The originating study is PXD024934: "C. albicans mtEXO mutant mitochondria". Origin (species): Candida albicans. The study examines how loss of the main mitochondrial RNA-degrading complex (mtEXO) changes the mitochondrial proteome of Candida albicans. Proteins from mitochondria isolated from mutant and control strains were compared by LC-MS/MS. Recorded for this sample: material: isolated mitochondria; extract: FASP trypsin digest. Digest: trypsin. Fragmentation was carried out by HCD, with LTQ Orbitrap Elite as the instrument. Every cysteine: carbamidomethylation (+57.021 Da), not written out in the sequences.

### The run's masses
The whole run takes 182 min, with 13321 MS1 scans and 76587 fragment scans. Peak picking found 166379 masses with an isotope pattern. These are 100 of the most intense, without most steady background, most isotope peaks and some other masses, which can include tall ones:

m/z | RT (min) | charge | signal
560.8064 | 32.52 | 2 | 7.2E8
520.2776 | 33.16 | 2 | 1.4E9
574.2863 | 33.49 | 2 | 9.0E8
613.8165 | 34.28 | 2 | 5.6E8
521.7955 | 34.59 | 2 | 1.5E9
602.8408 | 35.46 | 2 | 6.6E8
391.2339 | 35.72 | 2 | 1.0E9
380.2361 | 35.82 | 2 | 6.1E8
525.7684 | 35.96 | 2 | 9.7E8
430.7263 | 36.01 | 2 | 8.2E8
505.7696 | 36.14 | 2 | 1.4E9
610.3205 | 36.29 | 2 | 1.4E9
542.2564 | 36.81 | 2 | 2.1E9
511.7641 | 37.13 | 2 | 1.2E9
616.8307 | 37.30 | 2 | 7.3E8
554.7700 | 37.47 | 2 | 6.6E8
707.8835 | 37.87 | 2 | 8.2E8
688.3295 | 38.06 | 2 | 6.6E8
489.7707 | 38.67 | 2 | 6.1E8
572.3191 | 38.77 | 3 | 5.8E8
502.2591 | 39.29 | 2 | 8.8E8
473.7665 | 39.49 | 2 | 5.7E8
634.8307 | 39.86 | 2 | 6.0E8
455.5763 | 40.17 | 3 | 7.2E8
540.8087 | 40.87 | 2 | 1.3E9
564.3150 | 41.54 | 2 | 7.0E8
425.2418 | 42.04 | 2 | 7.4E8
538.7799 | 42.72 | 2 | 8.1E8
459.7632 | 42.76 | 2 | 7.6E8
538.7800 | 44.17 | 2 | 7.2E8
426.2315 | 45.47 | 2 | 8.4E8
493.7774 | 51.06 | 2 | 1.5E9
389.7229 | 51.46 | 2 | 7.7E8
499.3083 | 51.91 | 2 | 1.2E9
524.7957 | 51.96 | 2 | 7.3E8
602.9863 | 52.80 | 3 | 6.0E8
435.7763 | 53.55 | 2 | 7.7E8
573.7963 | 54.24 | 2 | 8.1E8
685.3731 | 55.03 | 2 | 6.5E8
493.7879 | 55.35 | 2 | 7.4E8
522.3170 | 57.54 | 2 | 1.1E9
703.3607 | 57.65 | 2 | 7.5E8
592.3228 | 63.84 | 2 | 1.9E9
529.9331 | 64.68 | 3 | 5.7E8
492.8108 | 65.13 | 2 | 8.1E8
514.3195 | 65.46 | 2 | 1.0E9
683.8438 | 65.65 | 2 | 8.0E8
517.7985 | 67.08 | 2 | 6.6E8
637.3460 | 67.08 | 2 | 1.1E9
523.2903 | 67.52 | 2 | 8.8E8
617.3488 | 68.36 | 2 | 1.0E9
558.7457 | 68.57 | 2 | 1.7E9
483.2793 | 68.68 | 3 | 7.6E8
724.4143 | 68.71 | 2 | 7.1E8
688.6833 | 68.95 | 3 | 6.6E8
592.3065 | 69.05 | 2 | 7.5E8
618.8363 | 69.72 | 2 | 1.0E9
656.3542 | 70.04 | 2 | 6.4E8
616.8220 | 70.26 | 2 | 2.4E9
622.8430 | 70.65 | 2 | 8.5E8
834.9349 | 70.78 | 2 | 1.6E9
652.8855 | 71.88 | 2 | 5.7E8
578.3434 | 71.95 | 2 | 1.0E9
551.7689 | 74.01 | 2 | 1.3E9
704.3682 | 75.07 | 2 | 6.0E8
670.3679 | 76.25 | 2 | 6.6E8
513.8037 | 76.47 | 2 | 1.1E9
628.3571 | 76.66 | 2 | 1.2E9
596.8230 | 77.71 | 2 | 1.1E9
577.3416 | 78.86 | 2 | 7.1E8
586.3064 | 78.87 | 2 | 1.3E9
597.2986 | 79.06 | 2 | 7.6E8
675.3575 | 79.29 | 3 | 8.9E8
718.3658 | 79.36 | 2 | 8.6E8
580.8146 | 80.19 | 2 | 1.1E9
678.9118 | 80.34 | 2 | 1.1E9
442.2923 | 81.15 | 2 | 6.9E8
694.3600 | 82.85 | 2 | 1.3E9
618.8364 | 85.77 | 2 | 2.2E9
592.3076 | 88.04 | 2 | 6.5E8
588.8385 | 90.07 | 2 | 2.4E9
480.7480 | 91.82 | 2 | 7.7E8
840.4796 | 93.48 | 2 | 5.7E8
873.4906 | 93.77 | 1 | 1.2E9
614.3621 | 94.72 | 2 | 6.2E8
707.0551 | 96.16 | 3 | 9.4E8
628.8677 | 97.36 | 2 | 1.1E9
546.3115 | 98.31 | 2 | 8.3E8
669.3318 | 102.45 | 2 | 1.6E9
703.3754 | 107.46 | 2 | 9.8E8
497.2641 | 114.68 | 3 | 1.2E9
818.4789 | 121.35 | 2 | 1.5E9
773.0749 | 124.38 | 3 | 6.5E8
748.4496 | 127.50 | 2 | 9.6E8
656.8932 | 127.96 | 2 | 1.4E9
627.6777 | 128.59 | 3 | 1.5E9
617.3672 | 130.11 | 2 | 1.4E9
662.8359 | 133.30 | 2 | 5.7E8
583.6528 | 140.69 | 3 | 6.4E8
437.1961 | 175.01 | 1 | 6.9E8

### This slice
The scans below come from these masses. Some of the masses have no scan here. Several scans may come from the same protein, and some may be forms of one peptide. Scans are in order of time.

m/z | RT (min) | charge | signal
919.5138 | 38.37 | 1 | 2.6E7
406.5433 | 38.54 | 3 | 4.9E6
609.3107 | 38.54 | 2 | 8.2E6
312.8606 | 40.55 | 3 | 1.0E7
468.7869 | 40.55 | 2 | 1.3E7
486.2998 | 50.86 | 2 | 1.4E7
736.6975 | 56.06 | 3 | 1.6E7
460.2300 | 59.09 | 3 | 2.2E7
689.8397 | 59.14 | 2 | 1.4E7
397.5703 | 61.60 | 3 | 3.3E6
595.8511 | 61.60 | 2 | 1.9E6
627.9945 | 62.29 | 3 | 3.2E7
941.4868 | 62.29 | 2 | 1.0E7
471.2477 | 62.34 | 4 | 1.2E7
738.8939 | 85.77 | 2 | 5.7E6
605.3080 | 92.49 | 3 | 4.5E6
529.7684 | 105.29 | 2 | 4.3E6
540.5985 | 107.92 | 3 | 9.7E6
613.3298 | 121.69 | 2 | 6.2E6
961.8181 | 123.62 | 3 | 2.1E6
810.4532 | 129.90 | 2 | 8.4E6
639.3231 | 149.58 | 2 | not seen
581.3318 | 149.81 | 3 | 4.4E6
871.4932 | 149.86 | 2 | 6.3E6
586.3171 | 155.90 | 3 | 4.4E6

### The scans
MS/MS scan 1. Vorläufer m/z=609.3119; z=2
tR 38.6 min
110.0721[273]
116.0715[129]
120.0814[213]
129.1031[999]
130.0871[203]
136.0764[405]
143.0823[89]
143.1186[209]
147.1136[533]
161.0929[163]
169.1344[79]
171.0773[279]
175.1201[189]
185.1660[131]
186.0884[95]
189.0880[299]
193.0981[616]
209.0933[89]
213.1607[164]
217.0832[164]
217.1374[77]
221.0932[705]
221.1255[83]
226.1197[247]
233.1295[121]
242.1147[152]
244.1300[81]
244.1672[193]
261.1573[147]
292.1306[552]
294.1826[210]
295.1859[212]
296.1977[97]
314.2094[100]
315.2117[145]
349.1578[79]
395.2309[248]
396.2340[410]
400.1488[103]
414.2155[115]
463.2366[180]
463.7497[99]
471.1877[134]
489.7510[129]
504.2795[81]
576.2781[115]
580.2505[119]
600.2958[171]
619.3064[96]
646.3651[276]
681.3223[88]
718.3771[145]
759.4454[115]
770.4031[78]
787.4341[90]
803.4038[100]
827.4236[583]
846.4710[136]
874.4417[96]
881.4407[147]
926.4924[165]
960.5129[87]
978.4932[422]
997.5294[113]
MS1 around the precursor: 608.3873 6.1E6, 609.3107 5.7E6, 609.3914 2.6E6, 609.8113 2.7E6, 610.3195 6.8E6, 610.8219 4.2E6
Interpreted peaks:
m/z 147.1136: y1 +K
m/z 463.2366: y4 +CGV
m/z 600.2958: y5 +H
m/z 770.4031: y7 +GI
m/z 827.4236: y8 +G
m/z 414.2155: y8++
m/z 926.4924: y9 +V
m/z 463.7497: y9++
m/z 997.5294: y10 +A
m/z 221.0932: b2 +GY
m/z 292.1306: b3 +A
m/z 129.1031: y1-H2O
m/z 130.0871: y1-NH3
m/z 193.0981: a2
m/z 110.0721: imm(H)
m/z 136.0764: imm(Y)
Ranking:
1) GYAVGGIHCGVK, high, 99%

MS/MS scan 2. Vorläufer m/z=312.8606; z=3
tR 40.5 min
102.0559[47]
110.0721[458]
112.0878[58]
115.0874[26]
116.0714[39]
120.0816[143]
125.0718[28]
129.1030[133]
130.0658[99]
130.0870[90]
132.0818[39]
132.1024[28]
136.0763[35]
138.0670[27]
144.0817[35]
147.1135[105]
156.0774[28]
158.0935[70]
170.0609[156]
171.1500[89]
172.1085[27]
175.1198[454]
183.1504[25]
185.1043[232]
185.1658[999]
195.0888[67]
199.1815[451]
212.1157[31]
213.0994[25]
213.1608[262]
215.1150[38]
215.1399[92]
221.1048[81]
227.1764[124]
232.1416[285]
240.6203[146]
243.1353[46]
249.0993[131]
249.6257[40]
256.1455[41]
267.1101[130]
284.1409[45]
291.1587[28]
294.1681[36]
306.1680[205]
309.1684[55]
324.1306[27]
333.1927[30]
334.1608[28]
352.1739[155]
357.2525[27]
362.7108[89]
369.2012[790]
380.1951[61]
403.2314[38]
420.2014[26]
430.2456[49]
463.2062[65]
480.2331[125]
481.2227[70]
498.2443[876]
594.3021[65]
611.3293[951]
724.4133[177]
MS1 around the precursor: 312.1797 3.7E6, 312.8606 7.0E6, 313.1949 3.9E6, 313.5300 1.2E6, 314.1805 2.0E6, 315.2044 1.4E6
Interpreted peaks:
m/z 175.1198: y1 +R
m/z 232.1416: y2 +G
m/z 369.2012: y3 +H
m/z 185.1043: y3++
m/z 498.2443: y4 +E
m/z 249.6257: y4++
m/z 611.3293: y5 +L
m/z 306.1680: y5++
m/z 724.4133: y6 +L
m/z 362.7108: y6++
m/z 213.1608: b2 +IV
m/z 158.0935: y1-NH3
m/z 215.1150: y2-NH3
m/z 352.1739: y3-NH3
m/z 480.2331: y4-H2O
m/z 481.2227: y4-NH3
m/z 240.6203: y4-H2O++
m/z 594.3021: y5-NH3
m/z 185.1658: a2
m/z 195.0888: internal HG
m/z 199.1815: internal LL-CO
m/z 215.1399: internal LE-CO
m/z 227.1764: internal LL
m/z 243.1353: internal LE
m/z 249.0993: internal EH-H2O
m/z 267.1101: internal EH
m/z 324.1306: internal EHG
m/z 380.1951: internal LEH
m/z 102.0559: imm(E)
m/z 110.0721: imm(H)
m/z 112.0878: imm(R-NH3)
Ranking:
1) IVLLEHGR, high, 99%

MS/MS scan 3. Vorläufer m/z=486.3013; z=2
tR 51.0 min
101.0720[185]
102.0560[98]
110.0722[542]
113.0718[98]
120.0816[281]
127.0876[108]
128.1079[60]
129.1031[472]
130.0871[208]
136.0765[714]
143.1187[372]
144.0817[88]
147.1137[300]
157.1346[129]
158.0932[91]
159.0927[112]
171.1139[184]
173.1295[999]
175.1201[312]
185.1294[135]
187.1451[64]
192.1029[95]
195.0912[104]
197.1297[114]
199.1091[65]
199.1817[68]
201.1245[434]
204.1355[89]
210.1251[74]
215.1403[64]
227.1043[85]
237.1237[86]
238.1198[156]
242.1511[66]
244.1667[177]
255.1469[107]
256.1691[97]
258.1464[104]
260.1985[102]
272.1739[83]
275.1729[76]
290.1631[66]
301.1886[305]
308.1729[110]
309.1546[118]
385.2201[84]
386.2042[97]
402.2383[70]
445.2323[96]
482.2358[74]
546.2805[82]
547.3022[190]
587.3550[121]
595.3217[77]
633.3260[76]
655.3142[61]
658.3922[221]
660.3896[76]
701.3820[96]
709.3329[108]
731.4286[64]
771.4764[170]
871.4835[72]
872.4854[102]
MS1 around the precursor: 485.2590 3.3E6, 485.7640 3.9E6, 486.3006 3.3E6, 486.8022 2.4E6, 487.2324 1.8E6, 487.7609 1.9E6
Interpreted peaks:
m/z 147.1137: y1 +K
m/z 275.1729: y2 +Q
m/z 587.3550: y5 +ALQ
m/z 658.3922: y6 +A
m/z 771.4764: y7 +I
m/z 201.1245: b2 +TV
m/z 129.1031: y1-H2O
m/z 130.0871: y1-NH3
m/z 258.1464: y2-NH3
m/z 385.2201: y3-H2O
m/z 386.2042: y3-NH3
m/z 173.1295: a2
m/z 256.1691: internal IAA
m/z 101.0720: imm(Q)
Ranking:
1) TVIAALQQK, high, 99%

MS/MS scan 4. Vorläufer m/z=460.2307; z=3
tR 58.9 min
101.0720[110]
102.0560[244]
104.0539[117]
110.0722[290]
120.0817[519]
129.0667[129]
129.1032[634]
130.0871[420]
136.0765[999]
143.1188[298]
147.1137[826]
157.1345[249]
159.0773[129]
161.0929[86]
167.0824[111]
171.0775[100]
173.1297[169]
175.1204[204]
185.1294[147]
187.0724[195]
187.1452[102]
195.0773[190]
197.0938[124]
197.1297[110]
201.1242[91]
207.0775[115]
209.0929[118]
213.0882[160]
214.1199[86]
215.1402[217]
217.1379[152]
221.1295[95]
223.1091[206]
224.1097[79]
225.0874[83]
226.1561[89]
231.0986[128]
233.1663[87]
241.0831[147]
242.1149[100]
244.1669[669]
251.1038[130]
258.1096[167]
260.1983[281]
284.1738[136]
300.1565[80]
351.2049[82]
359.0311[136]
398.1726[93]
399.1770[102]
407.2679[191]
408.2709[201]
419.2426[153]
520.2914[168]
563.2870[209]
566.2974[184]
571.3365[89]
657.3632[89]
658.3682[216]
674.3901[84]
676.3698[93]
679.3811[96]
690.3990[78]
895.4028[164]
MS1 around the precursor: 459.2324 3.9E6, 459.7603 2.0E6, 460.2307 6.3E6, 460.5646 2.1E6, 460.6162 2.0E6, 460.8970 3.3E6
Interpreted peaks:
m/z 147.1137: y1 +K
m/z 284.1738: y2 +H
m/z 895.4028: y7
m/z 185.1294: b2 +LA
m/z 300.1565: b3 +D
m/z 129.1032: y1-H2O
m/z 130.0871: y1-NH3
m/z 157.1345: a2
m/z 258.1096: internal ADA
m/z 102.0560: imm(E)
m/z 104.0539: imm(M)
m/z 110.0722: imm(H)
m/z 136.0765: imm(Y)
Ranking:
1) LADALSTEMYHK, fairly high, 90%

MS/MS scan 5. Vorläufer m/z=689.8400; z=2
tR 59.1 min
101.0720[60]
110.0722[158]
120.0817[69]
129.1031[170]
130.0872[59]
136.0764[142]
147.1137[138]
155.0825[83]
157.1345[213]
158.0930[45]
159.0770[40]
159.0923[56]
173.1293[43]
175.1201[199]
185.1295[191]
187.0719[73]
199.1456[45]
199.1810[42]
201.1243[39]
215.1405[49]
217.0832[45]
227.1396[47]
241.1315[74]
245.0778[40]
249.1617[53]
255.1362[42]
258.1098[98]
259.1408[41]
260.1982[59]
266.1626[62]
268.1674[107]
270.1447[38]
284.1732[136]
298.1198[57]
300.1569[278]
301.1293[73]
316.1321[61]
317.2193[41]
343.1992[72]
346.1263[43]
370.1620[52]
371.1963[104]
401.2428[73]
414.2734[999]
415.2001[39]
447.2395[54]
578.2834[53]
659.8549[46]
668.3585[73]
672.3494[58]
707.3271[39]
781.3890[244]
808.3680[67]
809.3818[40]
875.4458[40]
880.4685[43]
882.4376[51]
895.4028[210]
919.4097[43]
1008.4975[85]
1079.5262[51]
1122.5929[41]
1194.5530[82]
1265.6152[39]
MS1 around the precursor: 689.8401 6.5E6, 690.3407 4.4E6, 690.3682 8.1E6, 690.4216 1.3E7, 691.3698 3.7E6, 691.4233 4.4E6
The same neutral mass as scan 4, in a different charge state and at about the same time. Recurring here: that scan's b2, b3, y1, y2 and y7.
Interpreted peaks:
m/z 147.1137: y1 +K
m/z 284.1732: y2 +H
m/z 447.2395: y3 +Y
m/z 578.2834: y4 +M
m/z 707.3271: y5 +E
m/z 808.3680: y6 +T
m/z 895.4028: y7 +S
m/z 1008.4975: y8 +L
m/z 1079.5262: y9 +A
m/z 1194.5530: y10 +D
m/z 185.1295: b2 +LA
m/z 300.1569: b3 +D
m/z 371.1963: b4 +A
m/z 129.1031: y1-H2O
m/z 130.0872: y1-NH3
m/z 266.1626: y2-H2O
m/z 157.1345: a2
m/z 343.1992: a4
m/z 258.1098: internal ADA
m/z 110.0722: imm(H)
m/z 136.0764: imm(Y)
Ranking:
1) LADALSTEMYHK, high, 99%

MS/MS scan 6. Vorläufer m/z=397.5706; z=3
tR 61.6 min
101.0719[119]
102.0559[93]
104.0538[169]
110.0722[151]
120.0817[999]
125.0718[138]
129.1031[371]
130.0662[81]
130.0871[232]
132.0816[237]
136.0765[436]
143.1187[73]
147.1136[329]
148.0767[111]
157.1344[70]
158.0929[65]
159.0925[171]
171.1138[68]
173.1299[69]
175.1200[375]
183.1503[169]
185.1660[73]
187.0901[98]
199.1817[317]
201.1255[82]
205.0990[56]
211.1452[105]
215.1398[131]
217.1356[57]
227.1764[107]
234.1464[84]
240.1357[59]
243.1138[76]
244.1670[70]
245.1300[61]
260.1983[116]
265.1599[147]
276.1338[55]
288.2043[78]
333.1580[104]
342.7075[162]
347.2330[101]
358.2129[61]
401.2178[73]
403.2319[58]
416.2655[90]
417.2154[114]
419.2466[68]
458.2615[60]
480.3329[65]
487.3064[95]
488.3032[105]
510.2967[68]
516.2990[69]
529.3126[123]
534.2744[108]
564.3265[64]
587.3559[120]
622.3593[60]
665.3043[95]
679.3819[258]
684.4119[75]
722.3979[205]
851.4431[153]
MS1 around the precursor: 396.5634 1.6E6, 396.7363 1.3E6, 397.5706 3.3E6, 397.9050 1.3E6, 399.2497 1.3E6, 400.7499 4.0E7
Interpreted peaks:
m/z 175.1200: y1 +R
m/z 564.3265: y4 +FNK
m/z 722.3979: y6 +GT
m/z 851.4431: y7 +E
m/z 227.1764: b2 +IL
m/z 158.0929: y1-NH3
m/z 417.2154: y7-H2O++
m/z 199.1817: a2
m/z 102.0559: imm(E)
m/z 120.0817: imm(F)
Ranking:
1) ILLEGTFNKR, high, 99%

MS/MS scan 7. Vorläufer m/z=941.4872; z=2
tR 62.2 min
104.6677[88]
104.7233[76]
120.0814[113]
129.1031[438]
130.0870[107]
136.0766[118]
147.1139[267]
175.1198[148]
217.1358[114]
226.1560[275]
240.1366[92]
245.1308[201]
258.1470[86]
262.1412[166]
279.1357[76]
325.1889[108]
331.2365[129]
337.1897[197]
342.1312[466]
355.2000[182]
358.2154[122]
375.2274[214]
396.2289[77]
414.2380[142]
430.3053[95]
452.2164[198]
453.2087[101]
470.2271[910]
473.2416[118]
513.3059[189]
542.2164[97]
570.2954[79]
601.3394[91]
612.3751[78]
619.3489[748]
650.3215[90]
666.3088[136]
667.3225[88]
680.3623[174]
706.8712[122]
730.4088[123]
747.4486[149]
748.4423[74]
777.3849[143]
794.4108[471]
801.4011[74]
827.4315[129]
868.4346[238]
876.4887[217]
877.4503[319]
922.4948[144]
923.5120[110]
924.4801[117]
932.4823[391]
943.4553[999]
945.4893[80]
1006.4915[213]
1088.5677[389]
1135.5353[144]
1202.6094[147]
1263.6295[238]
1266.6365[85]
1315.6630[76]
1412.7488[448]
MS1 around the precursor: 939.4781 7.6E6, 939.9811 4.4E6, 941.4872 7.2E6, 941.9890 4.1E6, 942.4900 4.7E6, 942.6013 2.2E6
Interpreted peaks:
m/z 147.1139: y1 +K
m/z 262.1412: y2 +D
m/z 375.2274: y3 +L
m/z 619.3489: y5 +PF
m/z 747.4486: y6 +K
m/z 876.4887: y7 +E
m/z 1088.5677: y9 +PD
m/z 1202.6094: y10 +N
m/z 1412.7488: y12 +PI
m/z 877.4503: y15++ +PED
m/z 226.1560: b2 +KP
m/z 355.2000: b3 +E
m/z 470.2271: b4 +D
m/z 680.3623: b6 +PI
m/z 794.4108: b7 +N
m/z 1006.4915: b9 +PD
m/z 1135.5353: b10 +E
m/z 1263.6295: b11 +K
m/z 868.4346: b15++
m/z 129.1031: y1-H2O
m/z 130.0870: y1-NH3
m/z 601.3394: y5-H2O
m/z 337.1897: b3-H2O
m/z 452.2164: b4-H2O
m/z 777.3849: b7-NH3
m/z 932.4823: prec-H2O++
m/z 217.1358: internal PF-CO
m/z 240.1366: internal EK-H2O
m/z 245.1308: internal PF
m/z 258.1470: internal EK
m/z 325.1889: internal PIN
m/z 342.1312: internal PED
m/z 358.2154: internal PFL
m/z 473.2416: internal PFLD
m/z 666.3088: internal PEDPIN
m/z 120.0814: imm(F)
Ranking:
1) KPEDPINPDEKPFLDK, high, 99%

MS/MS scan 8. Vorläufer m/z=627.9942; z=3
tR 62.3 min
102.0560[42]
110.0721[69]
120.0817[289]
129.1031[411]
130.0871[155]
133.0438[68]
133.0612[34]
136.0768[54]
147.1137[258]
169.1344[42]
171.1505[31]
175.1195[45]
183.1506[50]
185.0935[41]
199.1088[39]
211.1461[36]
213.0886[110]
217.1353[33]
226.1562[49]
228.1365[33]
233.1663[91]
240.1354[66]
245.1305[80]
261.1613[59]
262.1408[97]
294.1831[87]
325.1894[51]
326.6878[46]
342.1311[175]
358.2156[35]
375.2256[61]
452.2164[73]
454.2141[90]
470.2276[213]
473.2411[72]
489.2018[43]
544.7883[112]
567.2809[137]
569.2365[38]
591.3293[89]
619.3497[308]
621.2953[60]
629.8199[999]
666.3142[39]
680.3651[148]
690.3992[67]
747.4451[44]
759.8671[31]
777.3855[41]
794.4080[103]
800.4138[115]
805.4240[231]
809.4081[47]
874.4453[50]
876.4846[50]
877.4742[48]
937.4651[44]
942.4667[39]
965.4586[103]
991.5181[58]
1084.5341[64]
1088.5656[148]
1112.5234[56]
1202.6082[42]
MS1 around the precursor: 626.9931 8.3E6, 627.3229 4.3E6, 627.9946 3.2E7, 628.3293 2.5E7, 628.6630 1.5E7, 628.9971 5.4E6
Same neutral mass as scan 7, in a different charge state and at about the same time. The peaks in common include scan 7's y1, y2, y3, y5, y6, y7, y9 and y10.
Interpreted peaks:
m/z 147.1137: y1 +K
m/z 262.1408: y2 +D
m/z 375.2256: y3 +L
m/z 619.3497: y5 +PF
m/z 747.4451: y6 +K
m/z 876.4846: y7 +E
m/z 991.5181: y8 +D
m/z 1088.5656: y9 +P
m/z 544.7883: y9++
m/z 1202.6082: y10 +N
m/z 226.1562: b2 +KP
m/z 470.2276: b4 +ED
m/z 567.2809: b5 +P
m/z 680.3651: b6 +I
m/z 794.4080: b7 +N
m/z 129.1031: y1-H2O
m/z 130.0871: y1-NH3
m/z 452.2164: b4-H2O
m/z 777.3855: b7-NH3
m/z 325.1894: internal PIN
m/z 342.1311: internal PED
m/z 358.2156: internal PFL
m/z 473.2411: internal PFLD
m/z 666.3142: internal PEDPIN
m/z 102.0560: imm(E)
m/z 120.0817: imm(F)
Ranking:
1) KPEDPINPDEKPFLDK, high, 99%

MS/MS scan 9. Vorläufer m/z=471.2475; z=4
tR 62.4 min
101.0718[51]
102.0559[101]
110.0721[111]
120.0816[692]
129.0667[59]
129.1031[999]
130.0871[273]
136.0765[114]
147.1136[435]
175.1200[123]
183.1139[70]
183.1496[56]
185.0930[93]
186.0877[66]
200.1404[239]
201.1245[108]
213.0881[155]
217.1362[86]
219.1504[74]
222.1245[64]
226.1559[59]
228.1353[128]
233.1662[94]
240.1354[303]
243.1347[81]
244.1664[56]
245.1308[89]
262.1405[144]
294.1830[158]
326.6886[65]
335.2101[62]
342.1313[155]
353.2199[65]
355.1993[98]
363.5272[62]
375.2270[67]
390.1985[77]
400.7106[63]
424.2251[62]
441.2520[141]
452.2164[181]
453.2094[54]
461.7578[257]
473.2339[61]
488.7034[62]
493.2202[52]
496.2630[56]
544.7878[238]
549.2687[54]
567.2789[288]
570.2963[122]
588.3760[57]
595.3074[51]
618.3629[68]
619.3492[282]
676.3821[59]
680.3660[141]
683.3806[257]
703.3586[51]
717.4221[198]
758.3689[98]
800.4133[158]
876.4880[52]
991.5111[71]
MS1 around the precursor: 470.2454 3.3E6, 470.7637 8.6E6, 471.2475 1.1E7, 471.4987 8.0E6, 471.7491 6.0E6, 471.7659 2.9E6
Same neutral mass as scan 8, in a different charge state and at about the same time. Shared peaks include scan 8's b6, y1, y2, y3, y5, y7, y8 and y9++.
Interpreted peaks:
m/z 147.1136: y1 +K
m/z 262.1405: y2 +D
m/z 375.2270: y3 +L
m/z 619.3492: y5 +PF
m/z 876.4880: y7 +EK
m/z 991.5111: y8 +D
m/z 496.2630: y8++
m/z 544.7878: y9++ +P
m/z 363.5272: y9+++
m/z 226.1559: b2 +KP
m/z 355.1993: b3 +E
m/z 567.2789: b5 +DP
m/z 680.3660: b6 +I
m/z 129.1031: y1-H2O
m/z 130.0871: y1-NH3
m/z 452.2164: b4-H2O
m/z 549.2687: b5-H2O
m/z 342.1313: internal PED
m/z 102.0559: imm(E)
m/z 120.0816: imm(F)
Ranking:
1) KPEDPINPDEKPFLDK, high, 99%

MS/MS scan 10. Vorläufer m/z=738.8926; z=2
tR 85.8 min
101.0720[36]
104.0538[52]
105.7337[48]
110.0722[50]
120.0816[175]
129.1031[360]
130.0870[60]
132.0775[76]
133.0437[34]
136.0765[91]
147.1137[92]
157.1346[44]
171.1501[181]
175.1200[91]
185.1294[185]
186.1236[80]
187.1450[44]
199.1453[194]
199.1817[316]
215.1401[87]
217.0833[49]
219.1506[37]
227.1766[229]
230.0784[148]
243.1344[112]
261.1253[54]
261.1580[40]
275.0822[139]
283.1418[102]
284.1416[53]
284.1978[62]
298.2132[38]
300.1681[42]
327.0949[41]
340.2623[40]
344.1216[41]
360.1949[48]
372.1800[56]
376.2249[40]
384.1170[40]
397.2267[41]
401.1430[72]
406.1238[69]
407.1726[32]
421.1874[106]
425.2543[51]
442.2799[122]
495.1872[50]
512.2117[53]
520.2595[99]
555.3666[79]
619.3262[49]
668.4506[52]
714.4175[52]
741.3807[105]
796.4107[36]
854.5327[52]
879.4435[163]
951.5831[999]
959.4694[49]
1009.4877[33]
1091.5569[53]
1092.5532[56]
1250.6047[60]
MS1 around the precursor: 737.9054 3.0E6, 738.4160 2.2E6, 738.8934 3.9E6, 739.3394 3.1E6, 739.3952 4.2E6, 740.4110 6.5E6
Interpreted peaks:
m/z 147.1137: y1 +K
m/z 261.1580: y2 +N
m/z 421.1874: y3 +C
m/z 520.2595: y4 +V
m/z 619.3262: y5 +V
m/z 879.4435: y7 +PY
m/z 1250.6047: y10 +LEE
m/z 227.1766: b2 +II
m/z 340.2623: b3 +L
m/z 129.1031: y1-H2O
m/z 130.0870: y1-NH3
m/z 199.1817: a2
m/z 360.1949: internal PYV
m/z 372.1800: internal LEE
m/z 133.0437: imm(C(cam))
m/z 136.0765: imm(Y)
Ranking:
1) IILEEPYVVCNK, high, 99%

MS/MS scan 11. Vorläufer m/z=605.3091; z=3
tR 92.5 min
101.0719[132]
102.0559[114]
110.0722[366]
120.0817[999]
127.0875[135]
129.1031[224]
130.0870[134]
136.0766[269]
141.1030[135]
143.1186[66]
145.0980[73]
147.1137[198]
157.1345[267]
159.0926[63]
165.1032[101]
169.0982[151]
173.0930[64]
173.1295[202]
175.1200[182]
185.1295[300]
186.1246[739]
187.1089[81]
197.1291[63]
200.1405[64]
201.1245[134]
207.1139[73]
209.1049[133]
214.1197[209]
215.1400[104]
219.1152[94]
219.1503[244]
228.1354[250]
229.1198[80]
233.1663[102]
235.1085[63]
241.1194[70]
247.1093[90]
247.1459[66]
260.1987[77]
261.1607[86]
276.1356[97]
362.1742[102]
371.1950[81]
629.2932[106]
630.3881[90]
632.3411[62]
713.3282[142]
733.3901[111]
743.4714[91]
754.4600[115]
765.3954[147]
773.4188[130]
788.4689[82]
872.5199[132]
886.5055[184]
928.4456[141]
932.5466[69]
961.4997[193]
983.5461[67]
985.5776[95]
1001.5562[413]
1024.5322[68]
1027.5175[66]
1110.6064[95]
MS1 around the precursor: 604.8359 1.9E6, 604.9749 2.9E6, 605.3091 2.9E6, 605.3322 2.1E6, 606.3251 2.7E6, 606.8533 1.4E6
Interpreted peaks:
m/z 147.1137: y1 +K
m/z 260.1987: y2 +L
m/z 630.3881: y5 +QEL
m/z 743.4714: y6 +L
m/z 872.5199: y7 +E
m/z 1001.5562: y8 +E
m/z 228.1354: b2 +NL
m/z 129.1031: y1-H2O
m/z 130.0870: y1-NH3
m/z 983.5461: y8-H2O
m/z 200.1405: a2
m/z 371.1950: internal ELQ
m/z 101.0719: imm(Q)
m/z 102.0559: imm(E)
m/z 120.0817: imm(F)
m/z 136.0766: imm(Y)
Ranking:
1) NLFQM[+15.9949]YEELQELLK, high, 99%

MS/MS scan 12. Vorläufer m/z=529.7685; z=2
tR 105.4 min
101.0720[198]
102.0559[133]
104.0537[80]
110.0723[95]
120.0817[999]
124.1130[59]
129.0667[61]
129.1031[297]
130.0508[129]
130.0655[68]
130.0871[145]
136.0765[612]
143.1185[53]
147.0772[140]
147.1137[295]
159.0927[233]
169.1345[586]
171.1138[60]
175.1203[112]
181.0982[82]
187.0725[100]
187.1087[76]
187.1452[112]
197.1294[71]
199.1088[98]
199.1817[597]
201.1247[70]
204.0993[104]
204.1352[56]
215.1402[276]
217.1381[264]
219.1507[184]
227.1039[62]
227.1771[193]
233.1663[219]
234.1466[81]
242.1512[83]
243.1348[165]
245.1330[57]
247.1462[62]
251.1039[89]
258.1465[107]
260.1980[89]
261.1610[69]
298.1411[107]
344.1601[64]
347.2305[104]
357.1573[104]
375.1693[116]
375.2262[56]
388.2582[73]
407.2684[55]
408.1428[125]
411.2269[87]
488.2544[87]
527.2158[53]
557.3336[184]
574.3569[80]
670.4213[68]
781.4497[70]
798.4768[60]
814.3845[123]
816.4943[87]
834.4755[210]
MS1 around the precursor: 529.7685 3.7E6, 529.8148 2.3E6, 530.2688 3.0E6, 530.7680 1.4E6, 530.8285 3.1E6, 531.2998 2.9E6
Interpreted peaks:
m/z 147.1137: y1 +K
m/z 260.1980: y2 +L
m/z 407.2684: y3 +F
m/z 245.1330: b2 +LM
m/z 129.1031: y1-H2O
m/z 130.0871: y1-NH3
m/z 217.1381: a2
m/z 408.1428: internal YED
m/z 102.0559: imm(E)
m/z 104.0537: imm(M)
m/z 120.0817: imm(F)
m/z 136.0765: imm(Y)
Ranking:
1) LMYEDFLK, fairly high, 95%

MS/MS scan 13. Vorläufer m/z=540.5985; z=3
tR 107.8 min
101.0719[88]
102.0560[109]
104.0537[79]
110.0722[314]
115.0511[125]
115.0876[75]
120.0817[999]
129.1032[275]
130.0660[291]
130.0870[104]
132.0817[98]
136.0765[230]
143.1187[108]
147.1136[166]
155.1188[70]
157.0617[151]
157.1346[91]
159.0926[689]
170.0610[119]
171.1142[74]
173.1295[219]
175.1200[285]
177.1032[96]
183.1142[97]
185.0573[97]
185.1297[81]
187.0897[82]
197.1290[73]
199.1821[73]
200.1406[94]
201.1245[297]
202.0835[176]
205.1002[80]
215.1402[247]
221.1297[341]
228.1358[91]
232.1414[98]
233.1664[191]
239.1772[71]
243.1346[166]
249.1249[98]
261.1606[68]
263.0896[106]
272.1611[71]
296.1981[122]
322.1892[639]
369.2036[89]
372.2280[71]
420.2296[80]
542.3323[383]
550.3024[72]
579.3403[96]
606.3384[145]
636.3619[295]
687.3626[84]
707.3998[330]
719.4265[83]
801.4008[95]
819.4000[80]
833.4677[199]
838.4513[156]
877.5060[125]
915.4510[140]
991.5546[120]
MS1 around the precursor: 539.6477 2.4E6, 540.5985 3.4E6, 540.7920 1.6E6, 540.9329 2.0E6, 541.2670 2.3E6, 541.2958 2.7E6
Interpreted peaks:
m/z 175.1200: y1 +R
m/z 322.1892: y2 +F
m/z 550.3024: y4 +LD
m/z 687.3626: y5 +H
m/z 801.4008: y6 +N
m/z 915.4510: y7 +N
m/z 202.0835: b2 +SN
m/z 185.0573: b2-NH3
m/z 110.0722: imm(H)
m/z 120.0817: imm(F)
m/z 159.0926: imm(W)
Ranking:
1) SNWGFINNHLDFR, high, 99%

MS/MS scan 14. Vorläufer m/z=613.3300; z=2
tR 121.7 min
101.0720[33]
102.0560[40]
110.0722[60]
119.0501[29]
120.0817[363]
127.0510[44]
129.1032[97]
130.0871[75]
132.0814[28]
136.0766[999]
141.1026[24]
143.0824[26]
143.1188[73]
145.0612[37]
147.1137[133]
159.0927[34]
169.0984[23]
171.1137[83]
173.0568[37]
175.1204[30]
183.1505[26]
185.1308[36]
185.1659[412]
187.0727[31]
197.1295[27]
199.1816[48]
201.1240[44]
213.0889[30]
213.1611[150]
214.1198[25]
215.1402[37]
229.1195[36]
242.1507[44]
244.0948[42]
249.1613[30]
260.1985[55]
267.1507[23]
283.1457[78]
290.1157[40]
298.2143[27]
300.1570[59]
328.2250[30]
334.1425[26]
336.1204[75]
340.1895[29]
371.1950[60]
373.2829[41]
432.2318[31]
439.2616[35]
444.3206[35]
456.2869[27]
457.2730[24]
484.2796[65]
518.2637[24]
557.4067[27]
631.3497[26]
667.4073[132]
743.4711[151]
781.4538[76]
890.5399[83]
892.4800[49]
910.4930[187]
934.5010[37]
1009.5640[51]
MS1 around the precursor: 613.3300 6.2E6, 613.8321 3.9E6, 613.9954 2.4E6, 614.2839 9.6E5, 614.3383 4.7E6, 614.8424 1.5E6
Interpreted peaks:
m/z 147.1137: y1 +K
m/z 260.1985: y2 +I
m/z 373.2829: y3 +L
m/z 444.3206: y4 +A
m/z 557.4067: y5 +L
m/z 743.4711: y7 +GE
m/z 890.5399: y8 +F
m/z 173.0568: b2 +GD
m/z 336.1204: b3 +Y
m/z 129.1032: y1-H2O
m/z 130.0871: y1-NH3
m/z 145.0612: a2
m/z 185.1308: internal LA
m/z 187.0727: internal GE
m/z 298.2143: internal LAL
m/z 300.1570: internal GEL
m/z 334.1425: internal FGE
m/z 371.1950: internal GELA
m/z 102.0560: imm(E)
m/z 120.0817: imm(F)
m/z 136.0766: imm(Y)
Ranking:
1) GDYFGELALIK, high, 99%

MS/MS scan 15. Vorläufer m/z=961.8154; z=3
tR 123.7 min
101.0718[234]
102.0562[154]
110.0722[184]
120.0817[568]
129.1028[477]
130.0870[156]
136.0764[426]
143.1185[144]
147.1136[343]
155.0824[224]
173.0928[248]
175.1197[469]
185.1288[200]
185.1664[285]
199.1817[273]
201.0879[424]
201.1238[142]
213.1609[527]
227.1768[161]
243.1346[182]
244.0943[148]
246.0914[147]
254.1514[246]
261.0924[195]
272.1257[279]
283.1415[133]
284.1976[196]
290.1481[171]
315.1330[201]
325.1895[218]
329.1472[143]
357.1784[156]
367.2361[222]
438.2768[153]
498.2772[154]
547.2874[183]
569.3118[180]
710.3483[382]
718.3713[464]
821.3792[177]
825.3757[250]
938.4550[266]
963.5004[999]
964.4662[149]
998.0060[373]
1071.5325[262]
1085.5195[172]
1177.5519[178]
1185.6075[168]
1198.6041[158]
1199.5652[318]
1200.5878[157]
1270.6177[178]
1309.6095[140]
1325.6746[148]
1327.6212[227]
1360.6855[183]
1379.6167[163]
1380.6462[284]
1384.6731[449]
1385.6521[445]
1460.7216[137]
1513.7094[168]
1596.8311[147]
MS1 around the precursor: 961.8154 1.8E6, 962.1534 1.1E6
Interpreted peaks:
m/z 175.1197: y1 +R
m/z 290.1481: y2 +D
m/z 1360.6855: y13
m/z 1596.8311: y15 +HV
m/z 998.0060: y19++
m/z 1071.5325: y20++ +F
m/z 1185.6075: y22++ +DL
m/z 201.0879: b2 +AE
m/z 272.1257: b3 +A
m/z 173.0928: a2
m/z 329.1472: internal VND
m/z 357.1784: internal AGID
m/z 102.0562: imm(E)
m/z 110.0722: imm(H)
m/z 120.0817: imm(F)
Ranking:
1) AEAAGIDLFPSVDHVNVNSSGVSIVNDR as its M+1 isotope, medium, 80%

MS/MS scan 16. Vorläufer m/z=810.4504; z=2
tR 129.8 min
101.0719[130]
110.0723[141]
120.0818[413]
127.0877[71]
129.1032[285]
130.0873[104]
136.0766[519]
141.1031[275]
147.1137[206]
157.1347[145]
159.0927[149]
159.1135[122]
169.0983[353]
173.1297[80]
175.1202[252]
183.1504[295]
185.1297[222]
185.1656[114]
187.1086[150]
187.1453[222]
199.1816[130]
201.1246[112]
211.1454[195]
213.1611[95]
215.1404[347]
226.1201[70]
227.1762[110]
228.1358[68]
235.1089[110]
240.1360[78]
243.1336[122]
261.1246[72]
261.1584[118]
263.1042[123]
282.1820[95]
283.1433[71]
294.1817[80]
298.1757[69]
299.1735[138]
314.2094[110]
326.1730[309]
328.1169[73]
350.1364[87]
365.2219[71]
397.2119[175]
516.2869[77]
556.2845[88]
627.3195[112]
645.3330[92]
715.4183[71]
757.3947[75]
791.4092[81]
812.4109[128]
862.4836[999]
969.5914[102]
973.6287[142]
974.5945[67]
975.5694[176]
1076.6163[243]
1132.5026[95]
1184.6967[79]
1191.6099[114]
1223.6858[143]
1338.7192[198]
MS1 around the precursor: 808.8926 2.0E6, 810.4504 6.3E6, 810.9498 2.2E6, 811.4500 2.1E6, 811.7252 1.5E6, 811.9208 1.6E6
Interpreted peaks:
m/z 175.1202: y1 +R
m/z 862.4836: y8
m/z 975.5694: y9 +I
m/z 1076.6163: y10 +T
m/z 1223.6858: y11 +F
m/z 1338.7192: y12 +D
m/z 169.0983: b2 +AP
m/z 282.1820: b3 +I
m/z 397.2119: b4 +D
m/z 645.3330: b6 +FT
m/z 627.3195: b6-H2O
m/z 141.1031: a2
m/z 226.1201: internal PAG
m/z 326.1730: internal PID
m/z 120.0818: imm(F)
m/z 136.0766: imm(Y)
Ranking:
1) APIDFTIPAGIVYSR, high, 99%

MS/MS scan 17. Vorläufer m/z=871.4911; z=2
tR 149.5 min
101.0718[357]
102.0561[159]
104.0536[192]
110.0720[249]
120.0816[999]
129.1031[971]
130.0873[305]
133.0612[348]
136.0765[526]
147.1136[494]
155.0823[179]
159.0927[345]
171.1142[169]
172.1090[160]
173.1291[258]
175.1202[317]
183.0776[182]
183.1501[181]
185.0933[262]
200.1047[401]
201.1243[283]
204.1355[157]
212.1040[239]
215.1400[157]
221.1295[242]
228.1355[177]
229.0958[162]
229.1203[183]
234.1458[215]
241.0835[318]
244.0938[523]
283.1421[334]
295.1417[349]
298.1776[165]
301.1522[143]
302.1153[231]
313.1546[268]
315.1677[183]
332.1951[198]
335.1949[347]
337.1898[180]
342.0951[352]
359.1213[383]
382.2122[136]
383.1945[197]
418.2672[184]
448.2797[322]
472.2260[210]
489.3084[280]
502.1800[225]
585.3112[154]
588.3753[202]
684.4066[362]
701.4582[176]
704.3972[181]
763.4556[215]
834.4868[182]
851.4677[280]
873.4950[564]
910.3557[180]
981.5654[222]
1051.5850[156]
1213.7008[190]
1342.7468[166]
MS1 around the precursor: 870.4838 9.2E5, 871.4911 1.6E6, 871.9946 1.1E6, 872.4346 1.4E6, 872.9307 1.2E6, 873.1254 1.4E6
Interpreted peaks:
m/z 147.1136: y1 +K
m/z 204.1355: y2 +G
m/z 418.2672: y4 +TL
m/z 489.3084: y5 +A
m/z 588.3753: y6 +V
m/z 701.4582: y7 +I
m/z 1342.7468: y13
m/z 200.1047: b2 +QA
m/z 301.1522: b3 +T
m/z 129.1031: y1-H2O
m/z 130.0873: y1-NH3
m/z 183.0776: b2-NH3
m/z 283.1421: b3-H2O
m/z 382.2122: b4-H2O
m/z 383.1945: b4-NH3
m/z 101.0718: a1
m/z 172.1090: a2
m/z 102.0561: imm(E)
Ranking:
1) QATVEALDNVIVATLGK, high, 99%

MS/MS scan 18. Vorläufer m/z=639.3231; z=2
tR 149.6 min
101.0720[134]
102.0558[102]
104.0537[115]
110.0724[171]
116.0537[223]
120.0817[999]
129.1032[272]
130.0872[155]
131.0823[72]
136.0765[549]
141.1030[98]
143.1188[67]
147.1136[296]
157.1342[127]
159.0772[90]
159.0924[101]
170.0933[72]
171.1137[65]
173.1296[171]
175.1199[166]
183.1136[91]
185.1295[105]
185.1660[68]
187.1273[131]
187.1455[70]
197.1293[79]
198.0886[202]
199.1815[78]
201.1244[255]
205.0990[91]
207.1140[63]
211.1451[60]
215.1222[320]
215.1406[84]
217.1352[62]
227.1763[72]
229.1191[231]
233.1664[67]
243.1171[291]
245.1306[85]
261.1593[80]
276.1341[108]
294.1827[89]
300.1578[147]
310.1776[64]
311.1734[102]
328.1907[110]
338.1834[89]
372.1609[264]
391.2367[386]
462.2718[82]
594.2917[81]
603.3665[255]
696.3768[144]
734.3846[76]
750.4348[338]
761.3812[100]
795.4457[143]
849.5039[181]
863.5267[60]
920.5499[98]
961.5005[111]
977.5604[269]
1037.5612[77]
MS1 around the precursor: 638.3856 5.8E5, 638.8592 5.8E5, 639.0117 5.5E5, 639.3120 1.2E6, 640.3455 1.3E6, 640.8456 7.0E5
Interpreted peaks: no assignments
Ranking: none found

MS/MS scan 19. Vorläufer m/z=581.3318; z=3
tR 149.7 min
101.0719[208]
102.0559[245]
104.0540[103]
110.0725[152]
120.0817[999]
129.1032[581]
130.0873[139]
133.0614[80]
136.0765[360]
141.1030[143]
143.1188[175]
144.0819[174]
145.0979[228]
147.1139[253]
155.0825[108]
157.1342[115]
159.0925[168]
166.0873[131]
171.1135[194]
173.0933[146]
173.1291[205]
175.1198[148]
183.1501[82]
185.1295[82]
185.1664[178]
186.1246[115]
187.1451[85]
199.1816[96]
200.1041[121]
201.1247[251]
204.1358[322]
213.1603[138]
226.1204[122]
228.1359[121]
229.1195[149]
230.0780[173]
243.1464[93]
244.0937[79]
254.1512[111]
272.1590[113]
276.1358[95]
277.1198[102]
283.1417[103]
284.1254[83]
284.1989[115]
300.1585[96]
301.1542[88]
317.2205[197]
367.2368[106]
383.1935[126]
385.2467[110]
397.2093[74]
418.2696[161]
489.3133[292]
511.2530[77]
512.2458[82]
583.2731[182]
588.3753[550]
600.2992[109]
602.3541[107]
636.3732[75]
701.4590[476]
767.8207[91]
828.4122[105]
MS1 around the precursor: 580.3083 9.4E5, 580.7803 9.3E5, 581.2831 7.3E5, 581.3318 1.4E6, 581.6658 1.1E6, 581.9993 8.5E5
Same neutral mass as scan 17, in a different charge state and at about the same time. The peaks in common include that scan's b2, b3, y1, y2, y4, y6 and y7.
Interpreted peaks:
m/z 147.1139: y1 +K
m/z 204.1358: y2 +G
m/z 317.2205: y3 +L
m/z 418.2696: y4 +T
m/z 588.3753: y6 +VA
m/z 701.4590: y7 +I
m/z 200.1041: b2 +QA
m/z 301.1542: b3 +T
m/z 600.2992: b6 +VEA
m/z 828.4122: b8 +LD
m/z 129.1032: y1-H2O
m/z 130.0873: y1-NH3
m/z 186.1246: y2-H2O
m/z 201.1247: y4-NH3++
m/z 283.1417: b3-H2O
m/z 284.1254: b3-NH3
m/z 383.1935: b4-NH3
m/z 511.2530: b5-H2O
m/z 583.2731: b6-NH3
m/z 101.0719: a1
m/z 284.1989: internal IVA
m/z 300.1585: internal VEA
m/z 385.2467: internal IVAT
m/z 102.0559: imm(E)
Ranking:
1) QATVEALDNVIVATLGK, high, 99%

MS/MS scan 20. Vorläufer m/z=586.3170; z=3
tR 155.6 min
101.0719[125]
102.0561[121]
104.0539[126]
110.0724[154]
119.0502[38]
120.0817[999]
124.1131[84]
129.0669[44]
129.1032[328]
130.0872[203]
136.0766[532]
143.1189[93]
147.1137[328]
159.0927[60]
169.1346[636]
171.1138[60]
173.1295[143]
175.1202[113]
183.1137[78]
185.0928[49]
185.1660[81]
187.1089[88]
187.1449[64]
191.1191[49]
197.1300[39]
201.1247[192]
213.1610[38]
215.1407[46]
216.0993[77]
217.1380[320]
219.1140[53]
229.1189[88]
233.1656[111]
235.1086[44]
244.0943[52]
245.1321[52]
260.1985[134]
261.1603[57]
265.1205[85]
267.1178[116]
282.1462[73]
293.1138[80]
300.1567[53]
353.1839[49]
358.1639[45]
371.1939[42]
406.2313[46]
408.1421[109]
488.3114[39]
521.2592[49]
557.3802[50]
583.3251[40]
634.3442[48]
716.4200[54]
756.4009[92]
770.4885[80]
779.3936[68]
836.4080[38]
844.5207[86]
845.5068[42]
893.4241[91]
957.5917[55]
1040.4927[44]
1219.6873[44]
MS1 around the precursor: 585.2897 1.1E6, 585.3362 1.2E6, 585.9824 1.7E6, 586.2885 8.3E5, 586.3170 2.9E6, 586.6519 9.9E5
Interpreted peaks:
m/z 147.1137: y1 +K
m/z 260.1985: y2 +L
m/z 488.3114: y4 +EV
m/z 716.4200: y6 +DI
m/z 844.5207: y7 +K
m/z 957.5917: y8 +L
m/z 1219.6873: y10 +DF
m/z 756.4009: y12++ +YE
m/z 245.1321: b2 +LM
m/z 1040.4927: b8
m/z 129.1032: y1-H2O
m/z 130.0872: y1-NH3
m/z 217.1380: a2
m/z 185.1660: internal VL-CO
m/z 201.1247: internal DI-CO
m/z 213.1610: internal VL
m/z 229.1189: internal DI
m/z 233.1656: internal FL-CO
m/z 261.1603: internal FL
m/z 265.1205: internal YE-CO
m/z 293.1138: internal YE
m/z 358.1639: internal DIE
m/z 408.1421: internal YED
m/z 102.0561: imm(E)
m/z 104.0539: imm(M)
m/z 120.0817: imm(F)
m/z 136.0766: imm(Y)
Ranking:
1) LMYEDFLKDIEVLK as its M+1 isotope, high, 99%

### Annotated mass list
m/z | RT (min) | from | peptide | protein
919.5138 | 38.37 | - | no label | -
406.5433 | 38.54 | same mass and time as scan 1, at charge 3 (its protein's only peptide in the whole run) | GYAVGGIHCGVK | ECM42 (rests on one peptide)
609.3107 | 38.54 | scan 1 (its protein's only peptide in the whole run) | GYAVGGIHCGVK | ECM42 (rests on one peptide)
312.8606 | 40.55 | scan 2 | IVLLEHGR | RNA methyltransferase (A0A1D8PLX3)
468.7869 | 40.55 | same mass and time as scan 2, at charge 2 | IVLLEHGR | RNA methyltransferase (A0A1D8PLX3)
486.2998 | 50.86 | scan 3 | TVIAALQQK | BCY1
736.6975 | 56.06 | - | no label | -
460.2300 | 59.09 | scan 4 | LADALSTEMYHK | BCY1
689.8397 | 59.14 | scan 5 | LADALSTEMYHK | BCY1
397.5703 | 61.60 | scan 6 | ILLEGTFNKR | BCY1
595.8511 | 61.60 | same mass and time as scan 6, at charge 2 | ILLEGTFNKR | BCY1
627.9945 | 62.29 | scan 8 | KPEDPINPDEKPFLDK | RNA methyltransferase (A0A1D8PLX3)
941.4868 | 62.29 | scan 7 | KPEDPINPDEKPFLDK | RNA methyltransferase (A0A1D8PLX3)
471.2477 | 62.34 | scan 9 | KPEDPINPDEKPFLDK | RNA methyltransferase (A0A1D8PLX3)
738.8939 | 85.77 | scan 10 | IILEEPYVVCNK | MRT4
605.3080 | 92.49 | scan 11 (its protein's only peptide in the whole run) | NLFQM[+15.9949]YEELQELLK | ASE1 (rests on one peptide)
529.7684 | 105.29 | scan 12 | LMYEDFLK | BCY1
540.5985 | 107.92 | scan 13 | SNWGFINNHLDFR | RNA methyltransferase (A0A1D8PLX3)
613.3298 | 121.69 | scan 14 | GDYFGELALIK | BCY1
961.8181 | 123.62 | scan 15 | AEAAGIDLFPSVDHVNVNSSGVSIVNDR as its M+1 isotope (uncertain) | BCY1, if the peptide is right
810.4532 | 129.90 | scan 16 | APIDFTIPAGIVYSR | MRT4
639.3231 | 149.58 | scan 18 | no label | -
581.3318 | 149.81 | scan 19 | QATVEALDNVIVATLGK | BCY1
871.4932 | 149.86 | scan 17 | QATVEALDNVIVATLGK | BCY1
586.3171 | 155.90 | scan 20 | LMYEDFLKDIEVLK as its M+1 isotope | BCY1

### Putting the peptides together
- Scans 2, 7, 8, 9 and 13: 3 peptides of RNA methyltransferase (CAALFM_C403780CA, A0A1D8PLX3). These scans cover residues 352-372 and 417-432 of its 444 residues.
- Scans 3, 4, 5, 6, 12, 14, 17, 19 and 20: 7 peptides of cAMP-dependent protein kinase regulatory subunit (BCY1, Q9HEW1). These scans cover residues 231-239, 317-340, 350-361, 399-409 and 414-430 of its 459 residues. Scan 15 may belong here too.
- Scans 10 and 16: 2 peptides of Ribosome assembly factor mrt4 (MRT4, Q5AC00). These scans cover residues 131-145 and 180-191 of its 230 residues.